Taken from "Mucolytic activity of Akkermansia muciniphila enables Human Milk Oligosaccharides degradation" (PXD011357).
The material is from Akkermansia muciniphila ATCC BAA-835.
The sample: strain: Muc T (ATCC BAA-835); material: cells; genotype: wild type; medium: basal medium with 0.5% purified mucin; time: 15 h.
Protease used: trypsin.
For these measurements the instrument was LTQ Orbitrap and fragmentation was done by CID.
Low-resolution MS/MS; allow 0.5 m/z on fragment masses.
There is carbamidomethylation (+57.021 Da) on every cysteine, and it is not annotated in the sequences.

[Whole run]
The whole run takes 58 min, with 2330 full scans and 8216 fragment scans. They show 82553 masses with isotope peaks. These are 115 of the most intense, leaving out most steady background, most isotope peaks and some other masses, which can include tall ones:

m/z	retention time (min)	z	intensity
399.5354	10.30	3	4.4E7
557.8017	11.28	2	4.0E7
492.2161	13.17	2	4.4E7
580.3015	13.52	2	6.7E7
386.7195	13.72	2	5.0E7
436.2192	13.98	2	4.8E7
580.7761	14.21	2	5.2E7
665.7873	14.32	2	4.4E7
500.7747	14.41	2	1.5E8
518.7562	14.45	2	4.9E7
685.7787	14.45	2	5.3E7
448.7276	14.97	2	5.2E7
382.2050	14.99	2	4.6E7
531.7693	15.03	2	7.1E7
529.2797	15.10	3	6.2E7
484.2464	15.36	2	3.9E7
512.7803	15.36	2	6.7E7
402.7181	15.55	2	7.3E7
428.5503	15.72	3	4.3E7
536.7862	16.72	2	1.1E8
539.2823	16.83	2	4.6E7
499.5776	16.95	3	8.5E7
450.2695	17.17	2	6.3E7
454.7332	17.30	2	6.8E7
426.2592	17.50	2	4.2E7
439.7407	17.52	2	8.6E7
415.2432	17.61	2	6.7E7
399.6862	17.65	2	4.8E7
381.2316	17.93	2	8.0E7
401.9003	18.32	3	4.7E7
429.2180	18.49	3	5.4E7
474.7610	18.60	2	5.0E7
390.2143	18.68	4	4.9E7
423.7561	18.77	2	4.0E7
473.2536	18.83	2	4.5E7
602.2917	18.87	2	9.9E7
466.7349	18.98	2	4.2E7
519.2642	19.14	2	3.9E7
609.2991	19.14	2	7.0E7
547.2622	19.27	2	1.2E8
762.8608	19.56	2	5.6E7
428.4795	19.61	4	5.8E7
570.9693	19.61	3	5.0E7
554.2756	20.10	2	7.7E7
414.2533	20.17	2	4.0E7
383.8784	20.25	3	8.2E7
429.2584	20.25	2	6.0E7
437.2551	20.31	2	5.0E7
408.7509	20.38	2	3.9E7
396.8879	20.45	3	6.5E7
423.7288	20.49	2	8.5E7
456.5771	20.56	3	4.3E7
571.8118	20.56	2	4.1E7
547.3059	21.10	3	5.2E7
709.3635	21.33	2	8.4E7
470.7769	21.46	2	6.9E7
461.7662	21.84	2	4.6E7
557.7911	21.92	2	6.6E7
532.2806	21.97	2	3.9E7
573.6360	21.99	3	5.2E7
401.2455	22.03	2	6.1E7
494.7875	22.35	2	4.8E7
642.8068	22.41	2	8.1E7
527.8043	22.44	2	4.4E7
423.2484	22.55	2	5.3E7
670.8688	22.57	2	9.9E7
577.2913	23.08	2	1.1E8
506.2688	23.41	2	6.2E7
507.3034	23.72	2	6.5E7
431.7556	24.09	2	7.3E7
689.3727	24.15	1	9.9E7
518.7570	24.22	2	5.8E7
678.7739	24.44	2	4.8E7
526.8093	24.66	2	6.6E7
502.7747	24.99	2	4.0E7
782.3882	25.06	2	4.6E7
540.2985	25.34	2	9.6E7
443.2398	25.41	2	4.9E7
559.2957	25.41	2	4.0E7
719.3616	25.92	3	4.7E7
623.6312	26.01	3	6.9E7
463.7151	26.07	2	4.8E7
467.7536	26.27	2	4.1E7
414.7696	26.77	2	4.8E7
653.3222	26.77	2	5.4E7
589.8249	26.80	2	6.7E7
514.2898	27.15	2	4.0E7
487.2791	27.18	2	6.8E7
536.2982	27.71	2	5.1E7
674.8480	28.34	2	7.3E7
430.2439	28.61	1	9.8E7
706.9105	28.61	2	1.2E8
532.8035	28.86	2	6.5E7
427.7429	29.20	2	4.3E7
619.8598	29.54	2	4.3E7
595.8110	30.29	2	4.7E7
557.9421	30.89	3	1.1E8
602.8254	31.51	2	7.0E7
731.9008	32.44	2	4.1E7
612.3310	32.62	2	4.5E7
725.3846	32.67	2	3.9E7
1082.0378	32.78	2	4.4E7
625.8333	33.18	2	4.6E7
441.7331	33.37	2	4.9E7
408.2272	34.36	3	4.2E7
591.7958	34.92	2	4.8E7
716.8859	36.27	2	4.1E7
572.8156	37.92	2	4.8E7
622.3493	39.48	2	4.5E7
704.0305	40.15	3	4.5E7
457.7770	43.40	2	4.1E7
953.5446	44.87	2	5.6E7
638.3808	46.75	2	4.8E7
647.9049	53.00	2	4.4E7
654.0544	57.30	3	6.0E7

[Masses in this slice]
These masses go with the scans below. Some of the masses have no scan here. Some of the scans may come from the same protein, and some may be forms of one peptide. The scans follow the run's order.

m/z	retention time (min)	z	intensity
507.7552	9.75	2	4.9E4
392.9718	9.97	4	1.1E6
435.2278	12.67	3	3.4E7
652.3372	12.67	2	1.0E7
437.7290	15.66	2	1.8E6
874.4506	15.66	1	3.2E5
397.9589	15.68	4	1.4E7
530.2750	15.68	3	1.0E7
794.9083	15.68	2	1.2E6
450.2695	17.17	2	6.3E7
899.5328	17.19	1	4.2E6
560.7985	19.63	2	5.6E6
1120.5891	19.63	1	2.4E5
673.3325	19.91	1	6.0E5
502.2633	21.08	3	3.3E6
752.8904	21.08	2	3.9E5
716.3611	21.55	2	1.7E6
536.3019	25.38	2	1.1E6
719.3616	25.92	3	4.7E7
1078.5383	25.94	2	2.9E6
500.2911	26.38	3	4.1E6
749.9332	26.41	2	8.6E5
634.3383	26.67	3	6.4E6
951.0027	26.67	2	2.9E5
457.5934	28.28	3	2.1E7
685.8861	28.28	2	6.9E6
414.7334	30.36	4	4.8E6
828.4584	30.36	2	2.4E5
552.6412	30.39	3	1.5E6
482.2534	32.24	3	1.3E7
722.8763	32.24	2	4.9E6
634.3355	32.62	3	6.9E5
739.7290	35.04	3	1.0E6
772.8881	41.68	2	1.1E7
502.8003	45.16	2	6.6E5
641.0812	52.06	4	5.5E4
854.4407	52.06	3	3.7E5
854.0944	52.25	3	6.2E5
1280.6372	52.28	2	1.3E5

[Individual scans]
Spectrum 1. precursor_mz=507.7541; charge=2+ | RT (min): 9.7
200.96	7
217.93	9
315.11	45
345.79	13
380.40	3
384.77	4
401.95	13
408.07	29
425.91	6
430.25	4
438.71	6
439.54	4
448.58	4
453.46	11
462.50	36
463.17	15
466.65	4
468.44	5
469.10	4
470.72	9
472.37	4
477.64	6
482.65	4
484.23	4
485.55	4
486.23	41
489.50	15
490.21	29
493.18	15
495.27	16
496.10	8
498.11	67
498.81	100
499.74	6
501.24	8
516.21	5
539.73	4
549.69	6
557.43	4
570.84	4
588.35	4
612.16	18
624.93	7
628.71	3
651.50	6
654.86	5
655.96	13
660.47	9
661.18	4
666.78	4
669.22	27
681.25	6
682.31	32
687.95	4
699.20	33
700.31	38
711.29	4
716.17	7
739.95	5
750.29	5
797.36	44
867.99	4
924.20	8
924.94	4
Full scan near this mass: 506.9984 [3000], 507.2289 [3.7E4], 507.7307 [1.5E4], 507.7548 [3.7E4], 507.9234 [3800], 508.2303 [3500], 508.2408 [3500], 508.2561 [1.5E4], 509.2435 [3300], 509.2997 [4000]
Peak labels:
y3 315.11
y6 612.16
y7 669.22
y9 797.36
b4 345.79
b8 700.31
y5-18 493.18
b8-18 682.31
b2 or y2 217.93
p-18^2 498.81
Possible identities:
- GCGAGTPVPAK [confident, 99%]
Protein: 1-deoxy-D-xylulose-5-phosphate synthase (dxs, B2UMV1)

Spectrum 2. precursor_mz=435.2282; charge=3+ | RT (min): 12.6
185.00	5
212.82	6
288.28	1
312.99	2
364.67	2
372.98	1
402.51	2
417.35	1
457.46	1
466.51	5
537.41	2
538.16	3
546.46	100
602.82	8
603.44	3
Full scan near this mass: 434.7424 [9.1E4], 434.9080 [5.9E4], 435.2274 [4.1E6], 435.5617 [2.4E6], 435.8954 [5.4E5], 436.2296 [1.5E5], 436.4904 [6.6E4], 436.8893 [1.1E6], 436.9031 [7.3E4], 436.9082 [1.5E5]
Peak labels:
y7^2 466.51
y8^3 364.67
y9^2 602.82
y4 or y8^2 546.46
Possible identities:
- VICEKQEELR [possible, 50%]
- VLCEKQEELR [possible, 50%]
The I/L forms fit the peaks equally well.
Protein: Polyribonucleotide nucleotidyltransferase (pnp, B2UNA9)

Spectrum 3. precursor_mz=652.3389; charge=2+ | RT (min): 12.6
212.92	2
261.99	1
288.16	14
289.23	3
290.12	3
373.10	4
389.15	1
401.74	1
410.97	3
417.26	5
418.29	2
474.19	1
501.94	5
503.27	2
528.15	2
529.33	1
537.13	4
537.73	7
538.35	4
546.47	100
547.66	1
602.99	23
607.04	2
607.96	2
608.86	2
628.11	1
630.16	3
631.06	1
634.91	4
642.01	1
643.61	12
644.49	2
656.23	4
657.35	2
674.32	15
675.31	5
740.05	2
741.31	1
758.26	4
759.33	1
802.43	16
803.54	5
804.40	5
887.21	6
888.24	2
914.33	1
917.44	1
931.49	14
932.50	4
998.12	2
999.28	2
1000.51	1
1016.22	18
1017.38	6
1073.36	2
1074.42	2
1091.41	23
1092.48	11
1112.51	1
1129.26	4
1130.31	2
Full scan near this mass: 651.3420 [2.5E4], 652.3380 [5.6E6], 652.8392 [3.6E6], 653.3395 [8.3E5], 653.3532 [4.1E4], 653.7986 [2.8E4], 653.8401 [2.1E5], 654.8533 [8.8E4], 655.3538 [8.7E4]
Peak labels:
y2 288.16
y3 417.26
y5 674.32
y6 802.43
y7 931.49
y8 1091.41
y9^2 602.99
b3 373.10
b5 630.16
b6 758.26
b7 887.21
b8 1016.22
y4-18 528.15
y5-18 656.23
y8-17 1074.42
y8^2 or y4 546.47
b5 isotope 631.06
y5 isotope 675.31
b6 isotope 759.33
y6 isotope 803.54
b7 isotope 888.24
y7 isotope 932.50
b8 isotope 1017.38
y8 isotope 1092.48
Possible identities:
- VICEKQEELR [possible, 50%]
- VLCEKQEELR [possible, 50%]
The I/L forms fit the peaks equally well.
Protein: Polyribonucleotide nucleotidyltransferase (pnp, B2UNA9)

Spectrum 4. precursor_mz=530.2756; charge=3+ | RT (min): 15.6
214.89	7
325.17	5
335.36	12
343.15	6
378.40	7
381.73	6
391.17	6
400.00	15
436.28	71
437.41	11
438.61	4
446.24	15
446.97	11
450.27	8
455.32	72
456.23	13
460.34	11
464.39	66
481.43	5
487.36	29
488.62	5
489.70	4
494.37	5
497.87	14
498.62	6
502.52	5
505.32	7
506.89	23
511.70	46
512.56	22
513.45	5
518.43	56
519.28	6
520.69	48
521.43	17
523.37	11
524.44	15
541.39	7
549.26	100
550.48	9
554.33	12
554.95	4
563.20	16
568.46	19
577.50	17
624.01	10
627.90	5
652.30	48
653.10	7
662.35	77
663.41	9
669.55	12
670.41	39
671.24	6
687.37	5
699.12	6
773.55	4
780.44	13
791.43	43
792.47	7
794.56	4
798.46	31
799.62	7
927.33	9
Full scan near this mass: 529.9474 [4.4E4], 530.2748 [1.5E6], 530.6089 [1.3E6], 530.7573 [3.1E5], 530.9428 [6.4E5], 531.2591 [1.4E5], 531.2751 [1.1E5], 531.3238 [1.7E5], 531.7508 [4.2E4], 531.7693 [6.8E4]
Peak labels:
y3 436.28
y4 549.26
y5 662.35
y6 791.43
y7^2 460.34
y10^2 624.01
y12^3 487.36
b3 343.15
b5 541.39
b6 670.41
b7 798.46
b7^2 400.00
b8^2 464.39
b9^2 520.69
b10^2 577.50
b11^2 627.90
b3-18 325.17
b5-18 523.37
b6-18 652.30
b7-18 780.44
b8-18^2 455.32
b10-18^2 568.46
p-18^3 524.44
y3 isotope 437.41
y5 isotope 663.41
b6 isotope 671.24
y6 isotope 792.47
b7 isotope 799.62
Possible identities:
- EGRPTEKEILTCR [confident, 99%]
Protein: Polyribonucleotide nucleotidyltransferase (pnp, B2UNA9)

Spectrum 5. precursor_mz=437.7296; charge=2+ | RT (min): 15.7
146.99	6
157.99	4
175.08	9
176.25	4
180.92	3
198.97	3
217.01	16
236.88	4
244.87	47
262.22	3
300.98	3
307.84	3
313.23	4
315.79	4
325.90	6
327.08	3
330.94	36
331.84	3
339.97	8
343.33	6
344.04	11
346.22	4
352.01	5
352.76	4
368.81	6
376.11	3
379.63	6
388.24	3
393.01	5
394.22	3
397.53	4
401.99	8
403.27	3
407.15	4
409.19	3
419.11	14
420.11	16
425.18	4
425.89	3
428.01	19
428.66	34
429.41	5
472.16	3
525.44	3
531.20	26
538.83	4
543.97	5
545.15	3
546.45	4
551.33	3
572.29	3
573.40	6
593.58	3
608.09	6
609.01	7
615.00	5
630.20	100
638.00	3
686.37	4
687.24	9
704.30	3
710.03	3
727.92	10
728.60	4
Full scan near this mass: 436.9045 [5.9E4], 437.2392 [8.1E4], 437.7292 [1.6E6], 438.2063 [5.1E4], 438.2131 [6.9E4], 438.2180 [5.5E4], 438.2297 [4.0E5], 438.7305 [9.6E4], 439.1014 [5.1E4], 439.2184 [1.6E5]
Peak labels:
y1 146.99
y3 330.94
y4 401.99
y5 531.20
y6 630.20
b2 244.87
b3 344.04
b5 543.97
b6 615.00
b7 727.92
b3-18 325.90
a2 217.01
p-18^2 428.66
Possible identities:
- DEVEAAIK [confident, 99%]
Protein: Polyribonucleotide nucleotidyltransferase (pnp, B2UNA9)

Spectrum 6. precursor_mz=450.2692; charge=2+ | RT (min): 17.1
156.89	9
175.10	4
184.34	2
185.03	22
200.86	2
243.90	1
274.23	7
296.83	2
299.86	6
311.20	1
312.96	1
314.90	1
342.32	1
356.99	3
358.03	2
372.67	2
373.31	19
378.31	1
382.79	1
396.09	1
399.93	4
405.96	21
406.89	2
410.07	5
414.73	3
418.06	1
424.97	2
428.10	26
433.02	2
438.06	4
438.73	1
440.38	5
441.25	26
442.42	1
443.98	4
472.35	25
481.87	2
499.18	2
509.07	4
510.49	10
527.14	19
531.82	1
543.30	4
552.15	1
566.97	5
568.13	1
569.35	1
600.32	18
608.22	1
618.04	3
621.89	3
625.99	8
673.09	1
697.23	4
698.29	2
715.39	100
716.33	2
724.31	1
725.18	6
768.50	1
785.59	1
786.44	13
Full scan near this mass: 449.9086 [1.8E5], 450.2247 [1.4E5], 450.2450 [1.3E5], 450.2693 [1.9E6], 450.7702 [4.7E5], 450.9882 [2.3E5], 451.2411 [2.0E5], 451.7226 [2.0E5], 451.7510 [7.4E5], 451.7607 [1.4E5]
Peak labels:
y1 175.10
y2 274.23
y3 373.31
y4 472.35
y5 543.30
y6 600.32
y7 715.39
y8 786.44
b2 185.03
b4 356.99
b5 428.10
b6 527.14
b8 725.18
b5-18 410.07
b6-18 509.07
a2 or y1-18 156.89
p-18^2 441.25
y7 isotope 716.33
Possible identities:
- LADGAVVVR [confident, 99%]
Protein: Polyribonucleotide nucleotidyltransferase (pnp, B2UNA9)

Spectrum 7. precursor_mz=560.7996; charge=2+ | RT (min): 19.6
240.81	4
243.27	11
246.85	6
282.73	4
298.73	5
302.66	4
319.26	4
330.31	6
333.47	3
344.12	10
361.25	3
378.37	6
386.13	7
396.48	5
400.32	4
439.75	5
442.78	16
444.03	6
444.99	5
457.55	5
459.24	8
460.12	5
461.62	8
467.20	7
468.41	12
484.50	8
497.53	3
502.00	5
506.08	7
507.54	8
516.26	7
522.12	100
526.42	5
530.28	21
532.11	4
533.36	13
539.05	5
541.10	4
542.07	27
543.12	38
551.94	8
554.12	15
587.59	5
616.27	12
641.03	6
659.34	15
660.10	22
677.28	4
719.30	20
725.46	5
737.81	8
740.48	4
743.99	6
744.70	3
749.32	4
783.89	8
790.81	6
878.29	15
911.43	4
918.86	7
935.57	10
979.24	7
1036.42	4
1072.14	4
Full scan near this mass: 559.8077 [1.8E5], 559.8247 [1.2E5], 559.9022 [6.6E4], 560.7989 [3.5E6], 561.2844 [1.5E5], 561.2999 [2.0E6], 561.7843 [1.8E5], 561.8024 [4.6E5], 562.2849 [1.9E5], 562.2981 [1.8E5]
Peak labels:
y7 749.32
y8 878.29
b2 243.27
b6 719.30
a3 344.12
Possible identities:
- IEEAIYAPSK [probable, 95%]
Protein: Polyribonucleotide nucleotidyltransferase (pnp, B2UNA9)

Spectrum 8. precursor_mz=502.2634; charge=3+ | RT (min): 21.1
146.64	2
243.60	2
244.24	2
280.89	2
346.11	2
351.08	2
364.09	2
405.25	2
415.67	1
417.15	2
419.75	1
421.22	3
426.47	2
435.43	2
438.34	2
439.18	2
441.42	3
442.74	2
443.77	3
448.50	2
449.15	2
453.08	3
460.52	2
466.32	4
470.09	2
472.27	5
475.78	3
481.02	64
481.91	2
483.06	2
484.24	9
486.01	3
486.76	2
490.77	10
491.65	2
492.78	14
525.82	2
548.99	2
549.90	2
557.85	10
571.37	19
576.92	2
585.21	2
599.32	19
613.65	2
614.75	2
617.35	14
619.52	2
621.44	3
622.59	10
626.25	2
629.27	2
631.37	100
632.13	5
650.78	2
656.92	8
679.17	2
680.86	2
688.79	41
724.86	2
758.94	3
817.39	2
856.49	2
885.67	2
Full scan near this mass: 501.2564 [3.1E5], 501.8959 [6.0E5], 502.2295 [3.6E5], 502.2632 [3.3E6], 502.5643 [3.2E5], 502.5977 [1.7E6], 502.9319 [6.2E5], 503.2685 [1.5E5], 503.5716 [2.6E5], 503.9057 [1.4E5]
Peak labels:
y2 244.24
y5 619.52
y9^2 571.37
b3 364.09
b5 617.35
b7^2 443.77
b9^2 557.85
b10^2 631.37
b5-18 599.32
b10-18^2 622.59
y8-18^2 or b8-17^2 484.24
Possible identities:
- M[Oxidation]TDRPLRPMFPK [confident, 98%]
Protein: Polyribonucleotide nucleotidyltransferase (pnp, B2UNA9)

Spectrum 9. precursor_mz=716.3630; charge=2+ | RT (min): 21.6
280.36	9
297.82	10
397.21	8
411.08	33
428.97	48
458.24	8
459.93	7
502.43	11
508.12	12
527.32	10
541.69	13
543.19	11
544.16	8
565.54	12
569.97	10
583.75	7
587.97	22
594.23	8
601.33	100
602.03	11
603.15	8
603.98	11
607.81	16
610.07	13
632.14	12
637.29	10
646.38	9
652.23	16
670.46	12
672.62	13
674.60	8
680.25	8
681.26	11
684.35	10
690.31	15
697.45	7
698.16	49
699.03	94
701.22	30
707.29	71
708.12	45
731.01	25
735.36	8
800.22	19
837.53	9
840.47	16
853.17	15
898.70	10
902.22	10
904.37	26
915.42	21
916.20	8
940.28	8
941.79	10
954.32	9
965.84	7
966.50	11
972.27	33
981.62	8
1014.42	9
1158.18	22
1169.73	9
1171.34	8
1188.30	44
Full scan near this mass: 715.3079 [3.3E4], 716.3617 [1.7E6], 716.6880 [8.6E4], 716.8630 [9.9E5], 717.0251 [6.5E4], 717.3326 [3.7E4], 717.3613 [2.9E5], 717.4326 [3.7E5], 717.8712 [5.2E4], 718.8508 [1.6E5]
Peak labels:
y6 632.14
y7 731.01
y9 915.42
y9^2 458.24
y10 972.27
y12 1158.18
b6 587.97
b7 701.22
b8 800.22
b12 1188.30
b6-18 569.97
b12-17 1171.34
b10-18 or y10-18 954.32
p-18^2 707.29
Possible identities:
- LCGEGAIVTATDPK [confident, 99%]
Protein: UDP-glucose 6-dehydrogenase (Amuc_1435, B2UKY4)

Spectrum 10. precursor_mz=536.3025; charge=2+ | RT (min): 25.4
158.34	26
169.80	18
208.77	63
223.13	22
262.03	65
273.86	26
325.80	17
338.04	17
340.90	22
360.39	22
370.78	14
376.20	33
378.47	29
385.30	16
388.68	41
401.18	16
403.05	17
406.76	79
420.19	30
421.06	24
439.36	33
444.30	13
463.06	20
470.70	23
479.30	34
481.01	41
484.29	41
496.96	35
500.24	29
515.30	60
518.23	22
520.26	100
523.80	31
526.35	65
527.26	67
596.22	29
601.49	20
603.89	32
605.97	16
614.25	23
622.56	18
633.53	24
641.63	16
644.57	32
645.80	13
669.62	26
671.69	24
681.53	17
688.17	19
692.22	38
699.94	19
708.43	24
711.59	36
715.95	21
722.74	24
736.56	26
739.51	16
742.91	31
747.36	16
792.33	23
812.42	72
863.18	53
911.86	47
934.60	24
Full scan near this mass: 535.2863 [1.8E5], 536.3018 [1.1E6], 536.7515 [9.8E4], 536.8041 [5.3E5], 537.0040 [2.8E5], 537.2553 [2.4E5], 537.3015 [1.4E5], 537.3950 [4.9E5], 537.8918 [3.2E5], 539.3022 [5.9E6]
Peak labels:
y4 444.30
y7 792.33
y8 863.18
b2 208.77
b5 481.01
b5-18 or b9^2 463.06
p-18^2 527.26
Possible identities:
- HAANSFLALK [confident, 99%]
Protein: UDP-glucose 6-dehydrogenase (Amuc_1435, B2UKY4)

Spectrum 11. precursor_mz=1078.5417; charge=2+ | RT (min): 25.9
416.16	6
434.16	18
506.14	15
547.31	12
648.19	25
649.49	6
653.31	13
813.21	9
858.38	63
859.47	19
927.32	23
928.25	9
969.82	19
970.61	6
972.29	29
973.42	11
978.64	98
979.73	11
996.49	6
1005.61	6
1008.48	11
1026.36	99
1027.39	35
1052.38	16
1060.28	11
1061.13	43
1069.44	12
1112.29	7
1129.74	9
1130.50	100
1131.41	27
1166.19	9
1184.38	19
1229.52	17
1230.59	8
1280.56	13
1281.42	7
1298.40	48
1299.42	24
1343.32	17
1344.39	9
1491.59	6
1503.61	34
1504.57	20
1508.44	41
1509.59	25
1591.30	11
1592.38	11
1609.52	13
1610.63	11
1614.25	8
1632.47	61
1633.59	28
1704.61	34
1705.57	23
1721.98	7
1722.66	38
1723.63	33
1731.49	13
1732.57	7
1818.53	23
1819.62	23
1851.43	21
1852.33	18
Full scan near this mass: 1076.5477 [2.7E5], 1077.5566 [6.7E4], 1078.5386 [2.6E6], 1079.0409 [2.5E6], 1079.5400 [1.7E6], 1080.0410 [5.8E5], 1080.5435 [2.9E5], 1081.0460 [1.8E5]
Peak labels:
y4 434.16
y5 547.31
y6 648.19
y8 858.38
y9 972.29
y11 1130.50
y12 1229.52
y13 1343.32
y14 1503.61
y15 1632.47
y16 1731.49
y17 1818.53
y18^2 978.64
b6 653.31
b7 813.21
b8 927.32
b9 1026.36
b11 1184.38
b12 1298.40
b12^2 649.49
b14 1508.44
b15 1609.52
b16 1722.66
b19^2 1005.61
y4-18 416.16
y11-18 1112.29
b5-18 506.14
b9-18 1008.48
b14-17 1491.59
b16-18 1704.61
b19-18^2 996.49
p-18^2 1069.44
y8 isotope 859.47
b8 isotope 928.25
y9 isotope 973.42
b9 isotope 1027.39
y11 isotope 1131.41
y12 isotope 1230.59
b12 isotope 1299.42
y13 isotope 1344.39
y14 isotope 1504.57
b14 isotope 1509.59
b15 isotope 1610.63
y15 isotope 1633.59
b16-18 isotope 1705.57
b16 isotope 1723.63
y16 isotope 1732.57
y17 isotope 1819.62
Possible identities:
- SIHSVECNVGTNPITIETGK [confident, 99%]
Protein: Polyribonucleotide nucleotidyltransferase (pnp, B2UNA9)

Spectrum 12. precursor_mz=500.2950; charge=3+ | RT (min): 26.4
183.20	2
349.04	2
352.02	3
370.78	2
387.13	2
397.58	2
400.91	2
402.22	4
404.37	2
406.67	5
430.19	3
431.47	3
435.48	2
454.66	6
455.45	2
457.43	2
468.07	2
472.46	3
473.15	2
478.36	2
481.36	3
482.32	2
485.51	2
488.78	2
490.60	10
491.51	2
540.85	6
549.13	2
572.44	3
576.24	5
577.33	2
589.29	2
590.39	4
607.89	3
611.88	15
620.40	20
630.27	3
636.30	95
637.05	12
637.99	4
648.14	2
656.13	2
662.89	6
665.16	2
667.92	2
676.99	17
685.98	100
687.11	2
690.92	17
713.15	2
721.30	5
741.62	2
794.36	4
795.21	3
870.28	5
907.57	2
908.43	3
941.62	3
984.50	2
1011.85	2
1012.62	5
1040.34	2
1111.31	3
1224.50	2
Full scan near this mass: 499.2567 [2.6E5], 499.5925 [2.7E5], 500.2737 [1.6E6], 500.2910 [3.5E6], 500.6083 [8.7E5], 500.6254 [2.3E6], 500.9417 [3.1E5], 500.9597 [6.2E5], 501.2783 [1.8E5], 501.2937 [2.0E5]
Peak labels:
y4 402.22
y6 630.27
y10^2 572.44
y11^2 607.89
y12^2 636.30
y13^2 685.98
b7^2 370.78
b8^2 435.48
b12^2 620.40
b13^2 or y13-18^2 676.99
Possible identities:
- KVGALRDEVEAAIK [probable, 90%]
Protein: Polyribonucleotide nucleotidyltransferase (pnp, B2UNA9)

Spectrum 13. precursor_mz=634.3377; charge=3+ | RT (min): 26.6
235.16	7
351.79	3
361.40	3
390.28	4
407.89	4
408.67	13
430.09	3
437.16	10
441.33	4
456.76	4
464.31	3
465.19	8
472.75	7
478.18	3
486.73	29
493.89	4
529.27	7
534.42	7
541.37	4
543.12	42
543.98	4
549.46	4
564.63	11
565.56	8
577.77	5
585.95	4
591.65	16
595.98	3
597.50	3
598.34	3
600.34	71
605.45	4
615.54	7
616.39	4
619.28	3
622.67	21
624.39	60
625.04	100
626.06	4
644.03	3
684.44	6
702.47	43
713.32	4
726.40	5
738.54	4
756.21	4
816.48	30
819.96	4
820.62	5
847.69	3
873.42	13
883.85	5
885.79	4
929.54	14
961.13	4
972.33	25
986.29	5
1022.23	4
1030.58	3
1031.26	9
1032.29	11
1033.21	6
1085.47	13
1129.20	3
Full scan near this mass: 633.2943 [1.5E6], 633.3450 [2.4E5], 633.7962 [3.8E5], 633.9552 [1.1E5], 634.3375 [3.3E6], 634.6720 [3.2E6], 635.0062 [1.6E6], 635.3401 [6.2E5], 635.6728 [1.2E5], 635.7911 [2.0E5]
Peak labels:
y3 390.28
y5 605.45
y6 702.47
y7 816.48
y7^2 408.67
y8 929.54
y13^2 738.54
b5 541.37
b7 726.40
b8 873.42
b8^2 437.16
b9 972.33
b9^2 486.73
b10 1085.47
b10^2 543.12
b11^2 600.34
y6-18 684.44
Possible identities:
- VGRIDGQFVINPTNSQR [confident, 99%]
Protein: Polyribonucleotide nucleotidyltransferase (pnp, B2UNA9)

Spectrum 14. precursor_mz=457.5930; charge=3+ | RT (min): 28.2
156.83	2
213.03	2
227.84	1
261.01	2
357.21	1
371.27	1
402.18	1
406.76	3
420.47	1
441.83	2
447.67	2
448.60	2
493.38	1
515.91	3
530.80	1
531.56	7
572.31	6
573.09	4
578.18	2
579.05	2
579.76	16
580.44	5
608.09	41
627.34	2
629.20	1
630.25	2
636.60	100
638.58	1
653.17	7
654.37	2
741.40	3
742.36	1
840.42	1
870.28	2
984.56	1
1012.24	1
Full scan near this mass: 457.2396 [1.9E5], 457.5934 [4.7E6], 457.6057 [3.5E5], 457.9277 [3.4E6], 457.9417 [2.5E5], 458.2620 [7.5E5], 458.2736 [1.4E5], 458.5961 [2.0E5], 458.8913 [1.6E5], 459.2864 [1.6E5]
Compared with scan 12, this peptide measures about 128.11 Da lighter. Recurring here: scan 12's y6, y10^2, y11^2 and y12^2.
Peak labels:
y6 630.25
y9^2 515.91
y10^2 572.31
y11^2 608.09
y12^2 636.60
b2 156.83
y12-18^2 627.34
Possible identities:
- VGALRDEVEAAIK [confident, 99%]
Protein: Polyribonucleotide nucleotidyltransferase (pnp, B2UNA9)

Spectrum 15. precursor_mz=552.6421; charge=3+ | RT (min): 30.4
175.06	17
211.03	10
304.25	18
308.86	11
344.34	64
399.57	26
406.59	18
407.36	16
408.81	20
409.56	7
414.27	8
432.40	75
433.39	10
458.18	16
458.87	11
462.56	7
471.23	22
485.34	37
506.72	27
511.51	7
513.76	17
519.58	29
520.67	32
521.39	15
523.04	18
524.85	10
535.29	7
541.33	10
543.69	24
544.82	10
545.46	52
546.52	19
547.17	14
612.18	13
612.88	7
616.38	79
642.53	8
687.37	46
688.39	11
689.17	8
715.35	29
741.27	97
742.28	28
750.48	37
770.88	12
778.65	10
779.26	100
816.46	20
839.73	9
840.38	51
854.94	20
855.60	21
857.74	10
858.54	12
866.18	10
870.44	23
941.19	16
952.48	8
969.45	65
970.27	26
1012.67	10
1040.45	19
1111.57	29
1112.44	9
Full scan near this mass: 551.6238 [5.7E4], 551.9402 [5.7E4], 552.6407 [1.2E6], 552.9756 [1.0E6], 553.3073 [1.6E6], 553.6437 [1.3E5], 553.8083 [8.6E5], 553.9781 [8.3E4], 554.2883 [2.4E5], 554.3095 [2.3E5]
Against scan 14, this peptide measures about 285.15 Da heavier. Shifted by that mass, divided by the ion's charge: that scan's y10^2 to 715.35 (y12^2 here), y11^2 to 750.48 (y13^2 here), y12^2 to 779.26 (y14^2 here).
Peak labels:
y1 175.06
y2 304.25
y3 432.40
y4 545.46
y5 616.38
y5^2 308.86
y6 687.37
y6^2 344.34
y7 816.46
y7^2 408.81
y8^2 458.18
y9^2 523.04
y12^2 715.35
y13^2 750.48
y14^2 779.26
b8 840.38
b9 969.45
b9^2 485.34
b10 1040.45
b10^2 520.67
b11 1111.57
b12^2 612.88
y3-18 414.27
b14^2 or b7 741.27
y3 isotope 433.39
y4 isotope 546.52
y6 isotope 688.39
b9 isotope 970.27
b11 isotope 1112.44
Possible identities:
- VGALRDEVEAAIKER [confident, 99%]
Protein: Polyribonucleotide nucleotidyltransferase (pnp, B2UNA9)

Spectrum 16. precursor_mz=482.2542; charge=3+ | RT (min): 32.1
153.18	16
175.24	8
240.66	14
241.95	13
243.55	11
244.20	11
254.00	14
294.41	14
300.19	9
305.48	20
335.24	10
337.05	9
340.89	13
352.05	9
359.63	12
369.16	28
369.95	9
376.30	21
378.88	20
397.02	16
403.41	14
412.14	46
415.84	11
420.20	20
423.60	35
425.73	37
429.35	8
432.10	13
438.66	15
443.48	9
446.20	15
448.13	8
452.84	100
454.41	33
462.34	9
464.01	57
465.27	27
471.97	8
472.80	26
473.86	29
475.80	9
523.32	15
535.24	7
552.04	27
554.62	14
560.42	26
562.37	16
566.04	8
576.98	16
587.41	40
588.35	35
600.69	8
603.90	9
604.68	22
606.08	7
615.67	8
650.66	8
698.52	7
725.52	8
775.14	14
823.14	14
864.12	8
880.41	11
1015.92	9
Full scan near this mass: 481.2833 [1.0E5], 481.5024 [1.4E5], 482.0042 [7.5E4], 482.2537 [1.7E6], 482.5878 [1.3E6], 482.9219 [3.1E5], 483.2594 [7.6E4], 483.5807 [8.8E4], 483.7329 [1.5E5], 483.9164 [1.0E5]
Peak labels:
y3^2 153.18
y4 376.30
y5 523.32
y8^2 425.73
b4^2 241.95
b7^2 412.14
b9^2 535.24
b4-17 465.27
b7-18^2 403.41
b8-18^2 452.84
Possible identities:
- EHSQLDLVFAGTK [probable, 90%]
Protein: Polyribonucleotide nucleotidyltransferase (pnp, B2UNA9)

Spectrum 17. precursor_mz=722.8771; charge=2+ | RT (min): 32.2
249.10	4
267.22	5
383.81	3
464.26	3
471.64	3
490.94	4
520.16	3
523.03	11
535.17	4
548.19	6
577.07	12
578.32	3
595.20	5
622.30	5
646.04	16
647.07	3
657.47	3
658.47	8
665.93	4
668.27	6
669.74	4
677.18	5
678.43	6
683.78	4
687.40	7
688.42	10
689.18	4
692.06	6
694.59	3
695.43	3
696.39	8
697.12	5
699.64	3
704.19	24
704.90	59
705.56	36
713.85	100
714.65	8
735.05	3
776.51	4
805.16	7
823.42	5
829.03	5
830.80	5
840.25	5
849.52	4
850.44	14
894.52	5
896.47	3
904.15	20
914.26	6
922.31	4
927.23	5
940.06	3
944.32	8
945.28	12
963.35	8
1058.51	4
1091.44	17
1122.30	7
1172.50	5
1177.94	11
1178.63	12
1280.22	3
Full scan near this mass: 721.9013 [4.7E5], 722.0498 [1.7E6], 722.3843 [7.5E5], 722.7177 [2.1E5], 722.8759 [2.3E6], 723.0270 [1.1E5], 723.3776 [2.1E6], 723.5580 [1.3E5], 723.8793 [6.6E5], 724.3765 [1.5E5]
Peak labels:
y5 523.03
y6 622.30
y8 850.44
y9 963.35
y10 1091.44
y11 1178.63
y12^2 658.47
b5 595.20
b7 823.42
b8 922.31
y9-18 945.28
b2-18 249.10
b5-18 577.07
b6-18 692.06
b7-18 805.16
b8-18 904.15
b10-18 1122.30
p-18^2 713.85
Possible identities:
- EHSQLDLVFAGTK [confident, 99%]
Protein: Polyribonucleotide nucleotidyltransferase (pnp, B2UNA9)

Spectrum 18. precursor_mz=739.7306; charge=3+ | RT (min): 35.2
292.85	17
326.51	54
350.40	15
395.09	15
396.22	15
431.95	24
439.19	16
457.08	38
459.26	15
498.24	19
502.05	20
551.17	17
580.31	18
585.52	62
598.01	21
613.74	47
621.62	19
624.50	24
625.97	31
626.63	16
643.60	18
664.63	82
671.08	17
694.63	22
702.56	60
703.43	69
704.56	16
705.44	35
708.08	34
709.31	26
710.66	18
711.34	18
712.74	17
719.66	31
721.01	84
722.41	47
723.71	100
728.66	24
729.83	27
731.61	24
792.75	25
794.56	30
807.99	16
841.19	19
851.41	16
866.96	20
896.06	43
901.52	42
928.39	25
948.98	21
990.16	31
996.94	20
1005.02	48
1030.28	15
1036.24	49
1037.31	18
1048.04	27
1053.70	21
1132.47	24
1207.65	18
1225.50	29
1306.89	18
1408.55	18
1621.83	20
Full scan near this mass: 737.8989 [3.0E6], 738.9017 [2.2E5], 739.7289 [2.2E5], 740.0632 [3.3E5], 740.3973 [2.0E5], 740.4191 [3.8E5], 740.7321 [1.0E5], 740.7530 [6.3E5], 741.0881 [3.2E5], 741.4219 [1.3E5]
Peak labels: nothing assigned
Possible identities: unassigned

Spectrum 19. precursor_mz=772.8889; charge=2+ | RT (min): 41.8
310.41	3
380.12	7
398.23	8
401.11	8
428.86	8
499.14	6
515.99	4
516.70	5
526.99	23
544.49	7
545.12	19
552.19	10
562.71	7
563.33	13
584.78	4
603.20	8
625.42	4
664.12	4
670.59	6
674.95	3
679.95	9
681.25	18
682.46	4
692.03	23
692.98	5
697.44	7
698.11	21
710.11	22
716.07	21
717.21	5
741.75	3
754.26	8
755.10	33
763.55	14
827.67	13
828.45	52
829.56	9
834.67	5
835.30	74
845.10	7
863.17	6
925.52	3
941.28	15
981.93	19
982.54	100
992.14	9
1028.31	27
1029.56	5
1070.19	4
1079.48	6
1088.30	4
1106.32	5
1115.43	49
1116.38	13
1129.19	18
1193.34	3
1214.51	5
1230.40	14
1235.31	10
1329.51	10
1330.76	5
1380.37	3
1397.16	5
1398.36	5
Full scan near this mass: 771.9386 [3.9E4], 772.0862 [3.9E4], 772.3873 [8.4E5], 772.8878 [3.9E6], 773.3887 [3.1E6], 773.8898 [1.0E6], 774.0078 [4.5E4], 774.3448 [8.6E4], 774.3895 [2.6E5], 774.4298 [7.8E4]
Peak labels:
y7 835.30
y8 982.54
y9 1129.19
y10 1230.40
y11^2 679.95
b5 563.33
b6 710.11
b10 1106.32
b11 1235.31
b5-18 545.12
b6-18 692.03
b10-18 1088.30
b12-18 1380.37
p-18^2 763.55
Possible identities:
- EGQTFFPLSVEYK [confident, 99%]
Protein: Polyribonucleotide nucleotidyltransferase (pnp, B2UNA9)

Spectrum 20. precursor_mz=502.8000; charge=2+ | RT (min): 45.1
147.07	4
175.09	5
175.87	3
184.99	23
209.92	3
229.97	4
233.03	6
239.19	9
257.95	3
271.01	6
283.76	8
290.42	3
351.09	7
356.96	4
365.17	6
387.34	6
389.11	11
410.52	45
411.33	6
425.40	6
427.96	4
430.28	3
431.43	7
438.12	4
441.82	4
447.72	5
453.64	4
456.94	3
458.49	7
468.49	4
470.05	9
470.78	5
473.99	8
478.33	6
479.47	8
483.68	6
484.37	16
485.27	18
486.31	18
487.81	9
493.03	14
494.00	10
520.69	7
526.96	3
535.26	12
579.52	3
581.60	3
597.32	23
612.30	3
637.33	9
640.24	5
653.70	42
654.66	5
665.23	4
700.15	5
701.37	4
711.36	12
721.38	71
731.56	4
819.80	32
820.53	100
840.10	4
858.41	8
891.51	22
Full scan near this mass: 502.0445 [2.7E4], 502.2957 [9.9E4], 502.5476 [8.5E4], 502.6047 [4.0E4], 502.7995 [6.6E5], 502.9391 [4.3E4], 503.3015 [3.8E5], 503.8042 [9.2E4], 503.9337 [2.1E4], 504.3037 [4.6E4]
Peak labels:
y1 147.07
y3 365.17
y4 478.33
y5 535.26
y6 721.38
y7 820.53
y7^2 410.52
y8 891.51
b2 184.99
b4 470.05
b6 640.24
b7 711.36
b8 858.41
Possible identities:
- IAVWGLAFK [confident, 99%]
Protein: UDP-glucose 6-dehydrogenase (Amuc_1435, B2UKY4)

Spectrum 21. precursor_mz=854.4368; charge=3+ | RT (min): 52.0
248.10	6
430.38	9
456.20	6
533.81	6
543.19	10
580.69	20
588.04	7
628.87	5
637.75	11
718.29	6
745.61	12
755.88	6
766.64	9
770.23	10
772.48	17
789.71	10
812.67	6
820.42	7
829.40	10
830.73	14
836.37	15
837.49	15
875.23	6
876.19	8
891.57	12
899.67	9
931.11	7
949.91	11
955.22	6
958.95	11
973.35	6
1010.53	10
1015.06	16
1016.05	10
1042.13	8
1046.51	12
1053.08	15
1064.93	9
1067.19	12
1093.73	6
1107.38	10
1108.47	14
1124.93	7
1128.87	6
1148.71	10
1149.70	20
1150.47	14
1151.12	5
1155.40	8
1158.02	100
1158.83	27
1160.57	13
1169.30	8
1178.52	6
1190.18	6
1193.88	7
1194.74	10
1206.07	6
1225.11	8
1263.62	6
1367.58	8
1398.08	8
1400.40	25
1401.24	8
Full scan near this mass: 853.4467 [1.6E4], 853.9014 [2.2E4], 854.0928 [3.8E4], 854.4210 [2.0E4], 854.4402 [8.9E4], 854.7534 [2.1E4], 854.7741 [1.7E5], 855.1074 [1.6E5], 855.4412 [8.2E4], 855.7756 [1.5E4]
Peak labels:
y4 430.38
y5 543.19
y10 1160.57
y10^2 580.69
y11^2 637.75
y17^2 931.11
y19^2 1053.08
b4 456.20
b7 829.40
b9 973.35
b22^2 1193.88
y9-17 1046.51
Possible identities:
- DQVIMIEGSANELPEEDFIAALR via the M+1 peak [probable, 90%]
Protein: Polyribonucleotide nucleotidyltransferase (pnp, B2UNA9)

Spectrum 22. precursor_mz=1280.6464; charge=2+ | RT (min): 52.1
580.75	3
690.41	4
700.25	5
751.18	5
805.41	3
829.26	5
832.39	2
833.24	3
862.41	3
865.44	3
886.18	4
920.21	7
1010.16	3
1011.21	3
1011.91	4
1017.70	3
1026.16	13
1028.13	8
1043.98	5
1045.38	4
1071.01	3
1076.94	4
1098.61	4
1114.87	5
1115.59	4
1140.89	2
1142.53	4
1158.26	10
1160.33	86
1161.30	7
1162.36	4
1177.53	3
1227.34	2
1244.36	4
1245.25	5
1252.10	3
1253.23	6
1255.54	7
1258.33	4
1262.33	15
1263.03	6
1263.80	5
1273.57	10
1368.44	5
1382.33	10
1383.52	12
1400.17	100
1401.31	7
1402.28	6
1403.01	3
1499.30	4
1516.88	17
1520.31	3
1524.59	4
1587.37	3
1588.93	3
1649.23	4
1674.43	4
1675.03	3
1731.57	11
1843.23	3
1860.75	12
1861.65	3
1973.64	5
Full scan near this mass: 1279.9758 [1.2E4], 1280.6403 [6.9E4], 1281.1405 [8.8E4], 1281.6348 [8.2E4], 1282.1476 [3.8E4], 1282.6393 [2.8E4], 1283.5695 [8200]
Peak labels:
y10 1160.33
y11 1273.57
y16 1731.57
y17 1860.75
y18 1973.64
b6 700.25
b7 829.26
b8 886.18
b11 1158.26
b13 1400.17
y9-18 1045.38
y11-18 1255.54
b10-18 1026.16
b13-18 1382.33
b13-17 1383.52
y10 isotope 1161.30
b13 isotope 1401.31
y17 isotope 1861.65
Possible identities:
- DQVIMIEGSANELPEEDFIAALR [probable, 90%]
Protein: Polyribonucleotide nucleotidyltransferase (pnp, B2UNA9)

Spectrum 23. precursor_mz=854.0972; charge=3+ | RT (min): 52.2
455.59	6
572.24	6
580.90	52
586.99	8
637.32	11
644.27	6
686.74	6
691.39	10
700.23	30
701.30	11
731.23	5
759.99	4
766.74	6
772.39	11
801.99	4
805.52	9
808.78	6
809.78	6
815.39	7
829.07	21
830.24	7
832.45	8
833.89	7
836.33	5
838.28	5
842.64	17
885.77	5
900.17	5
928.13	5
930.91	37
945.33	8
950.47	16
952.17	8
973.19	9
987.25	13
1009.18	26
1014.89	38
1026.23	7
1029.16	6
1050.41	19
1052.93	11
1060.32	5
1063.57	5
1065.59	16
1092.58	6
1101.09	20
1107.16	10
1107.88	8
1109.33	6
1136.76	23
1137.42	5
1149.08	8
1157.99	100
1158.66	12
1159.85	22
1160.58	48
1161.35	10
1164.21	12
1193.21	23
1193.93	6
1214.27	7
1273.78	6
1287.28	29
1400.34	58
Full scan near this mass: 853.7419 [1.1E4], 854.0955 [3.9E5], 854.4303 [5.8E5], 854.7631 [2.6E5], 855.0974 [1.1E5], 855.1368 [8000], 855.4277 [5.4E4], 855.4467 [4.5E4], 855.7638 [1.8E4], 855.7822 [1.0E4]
The same neutral mass as scan 22, in a different charge state and at about the same time. Recurring here: that scan's b6, b13 and y10.
Peak labels:
y10 1160.58
y10^2 580.90
y11^2 637.32
y17^2 930.91
y18^2 987.25
y19^2 1052.93
y20^2 1109.33
b5 586.99
b6 700.23
b9 973.19
b12 1287.28
b12^2 644.27
b13 1400.34
b18^2 1009.18
b21^2 1136.76
b22^2 1193.21
b10-18 1026.23
a9 945.33
b7 or y15-18^2 829.07
b6 isotope 701.30
Possible identities:
- DQVIMIEGSANELPEEDFIAALR [confident, 99%]
Protein: Polyribonucleotide nucleotidyltransferase (pnp, B2UNA9)

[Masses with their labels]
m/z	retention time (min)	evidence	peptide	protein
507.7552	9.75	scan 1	GCGAGTPVPAK	dxs
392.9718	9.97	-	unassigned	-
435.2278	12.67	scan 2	VICEKQEELR (I or L uncertain)	pnp
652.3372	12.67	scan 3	VICEKQEELR (I or L uncertain)	pnp
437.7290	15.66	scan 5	DEVEAAIK	pnp
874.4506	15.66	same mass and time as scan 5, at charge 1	DEVEAAIK	pnp
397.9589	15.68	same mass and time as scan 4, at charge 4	EGRPTEKEILTCR	pnp
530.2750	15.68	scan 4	EGRPTEKEILTCR	pnp
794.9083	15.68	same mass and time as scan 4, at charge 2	EGRPTEKEILTCR	pnp
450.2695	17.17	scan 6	LADGAVVVR	pnp
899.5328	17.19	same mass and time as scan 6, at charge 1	LADGAVVVR	pnp
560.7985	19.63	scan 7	IEEAIYAPSK	pnp
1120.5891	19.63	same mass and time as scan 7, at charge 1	IEEAIYAPSK	pnp
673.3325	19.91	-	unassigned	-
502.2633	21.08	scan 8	M[Oxidation]TDRPLRPMFPK	pnp
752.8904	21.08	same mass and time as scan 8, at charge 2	M[Oxidation]TDRPLRPMFPK	pnp
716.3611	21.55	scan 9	LCGEGAIVTATDPK	UDP-glucose 6-dehydrogenase (B2UKY4)
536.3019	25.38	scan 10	HAANSFLALK	UDP-glucose 6-dehydrogenase (B2UKY4)
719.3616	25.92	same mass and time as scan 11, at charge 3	SIHSVECNVGTNPITIETGK	pnp
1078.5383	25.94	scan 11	SIHSVECNVGTNPITIETGK	pnp
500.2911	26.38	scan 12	KVGALRDEVEAAIK	pnp
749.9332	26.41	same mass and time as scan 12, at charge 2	KVGALRDEVEAAIK	pnp
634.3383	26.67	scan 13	VGRIDGQFVINPTNSQR	pnp
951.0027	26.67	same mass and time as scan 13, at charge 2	VGRIDGQFVINPTNSQR	pnp
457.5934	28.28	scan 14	VGALRDEVEAAIK	pnp
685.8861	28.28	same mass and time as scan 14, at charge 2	VGALRDEVEAAIK	pnp
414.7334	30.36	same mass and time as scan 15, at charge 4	VGALRDEVEAAIKER	pnp
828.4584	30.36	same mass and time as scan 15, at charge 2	VGALRDEVEAAIKER	pnp
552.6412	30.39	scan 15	VGALRDEVEAAIKER	pnp
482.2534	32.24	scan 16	EHSQLDLVFAGTK	pnp
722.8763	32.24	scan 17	EHSQLDLVFAGTK	pnp
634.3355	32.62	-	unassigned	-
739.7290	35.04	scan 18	unassigned	-
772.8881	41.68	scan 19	EGQTFFPLSVEYK	pnp
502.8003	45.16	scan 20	IAVWGLAFK	UDP-glucose 6-dehydrogenase (B2UKY4)
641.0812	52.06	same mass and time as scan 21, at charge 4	DQVIMIEGSANELPEEDFIAALR via the M+1 peak	pnp
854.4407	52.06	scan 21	DQVIMIEGSANELPEEDFIAALR via the M+1 peak	pnp
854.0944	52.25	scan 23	DQVIMIEGSANELPEEDFIAALR	pnp
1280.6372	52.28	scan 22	DQVIMIEGSANELPEEDFIAALR	pnp

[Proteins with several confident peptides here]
- Scans 2, 3, 4, 5, 6, 7, 8, 11, 12, 13, 14, 15, 16, 17, 19, 21, 22 and 23: 14 peptides of Polyribonucleotide nucleotidyltransferase (pnp, B2UNA9). These scans cover residues 2-21, 25-33, 51-63, 80-104, 153-205, 213-222, 253-262 and 268-283 of its 714 residues.
- Scans 9, 10 and 20: 3 peptides of UDP-glucose 6-dehydrogenase (Amuc_1435, B2UKY4). These scans cover residues 208-217, 315-323 and 341-354 of its 440 residues.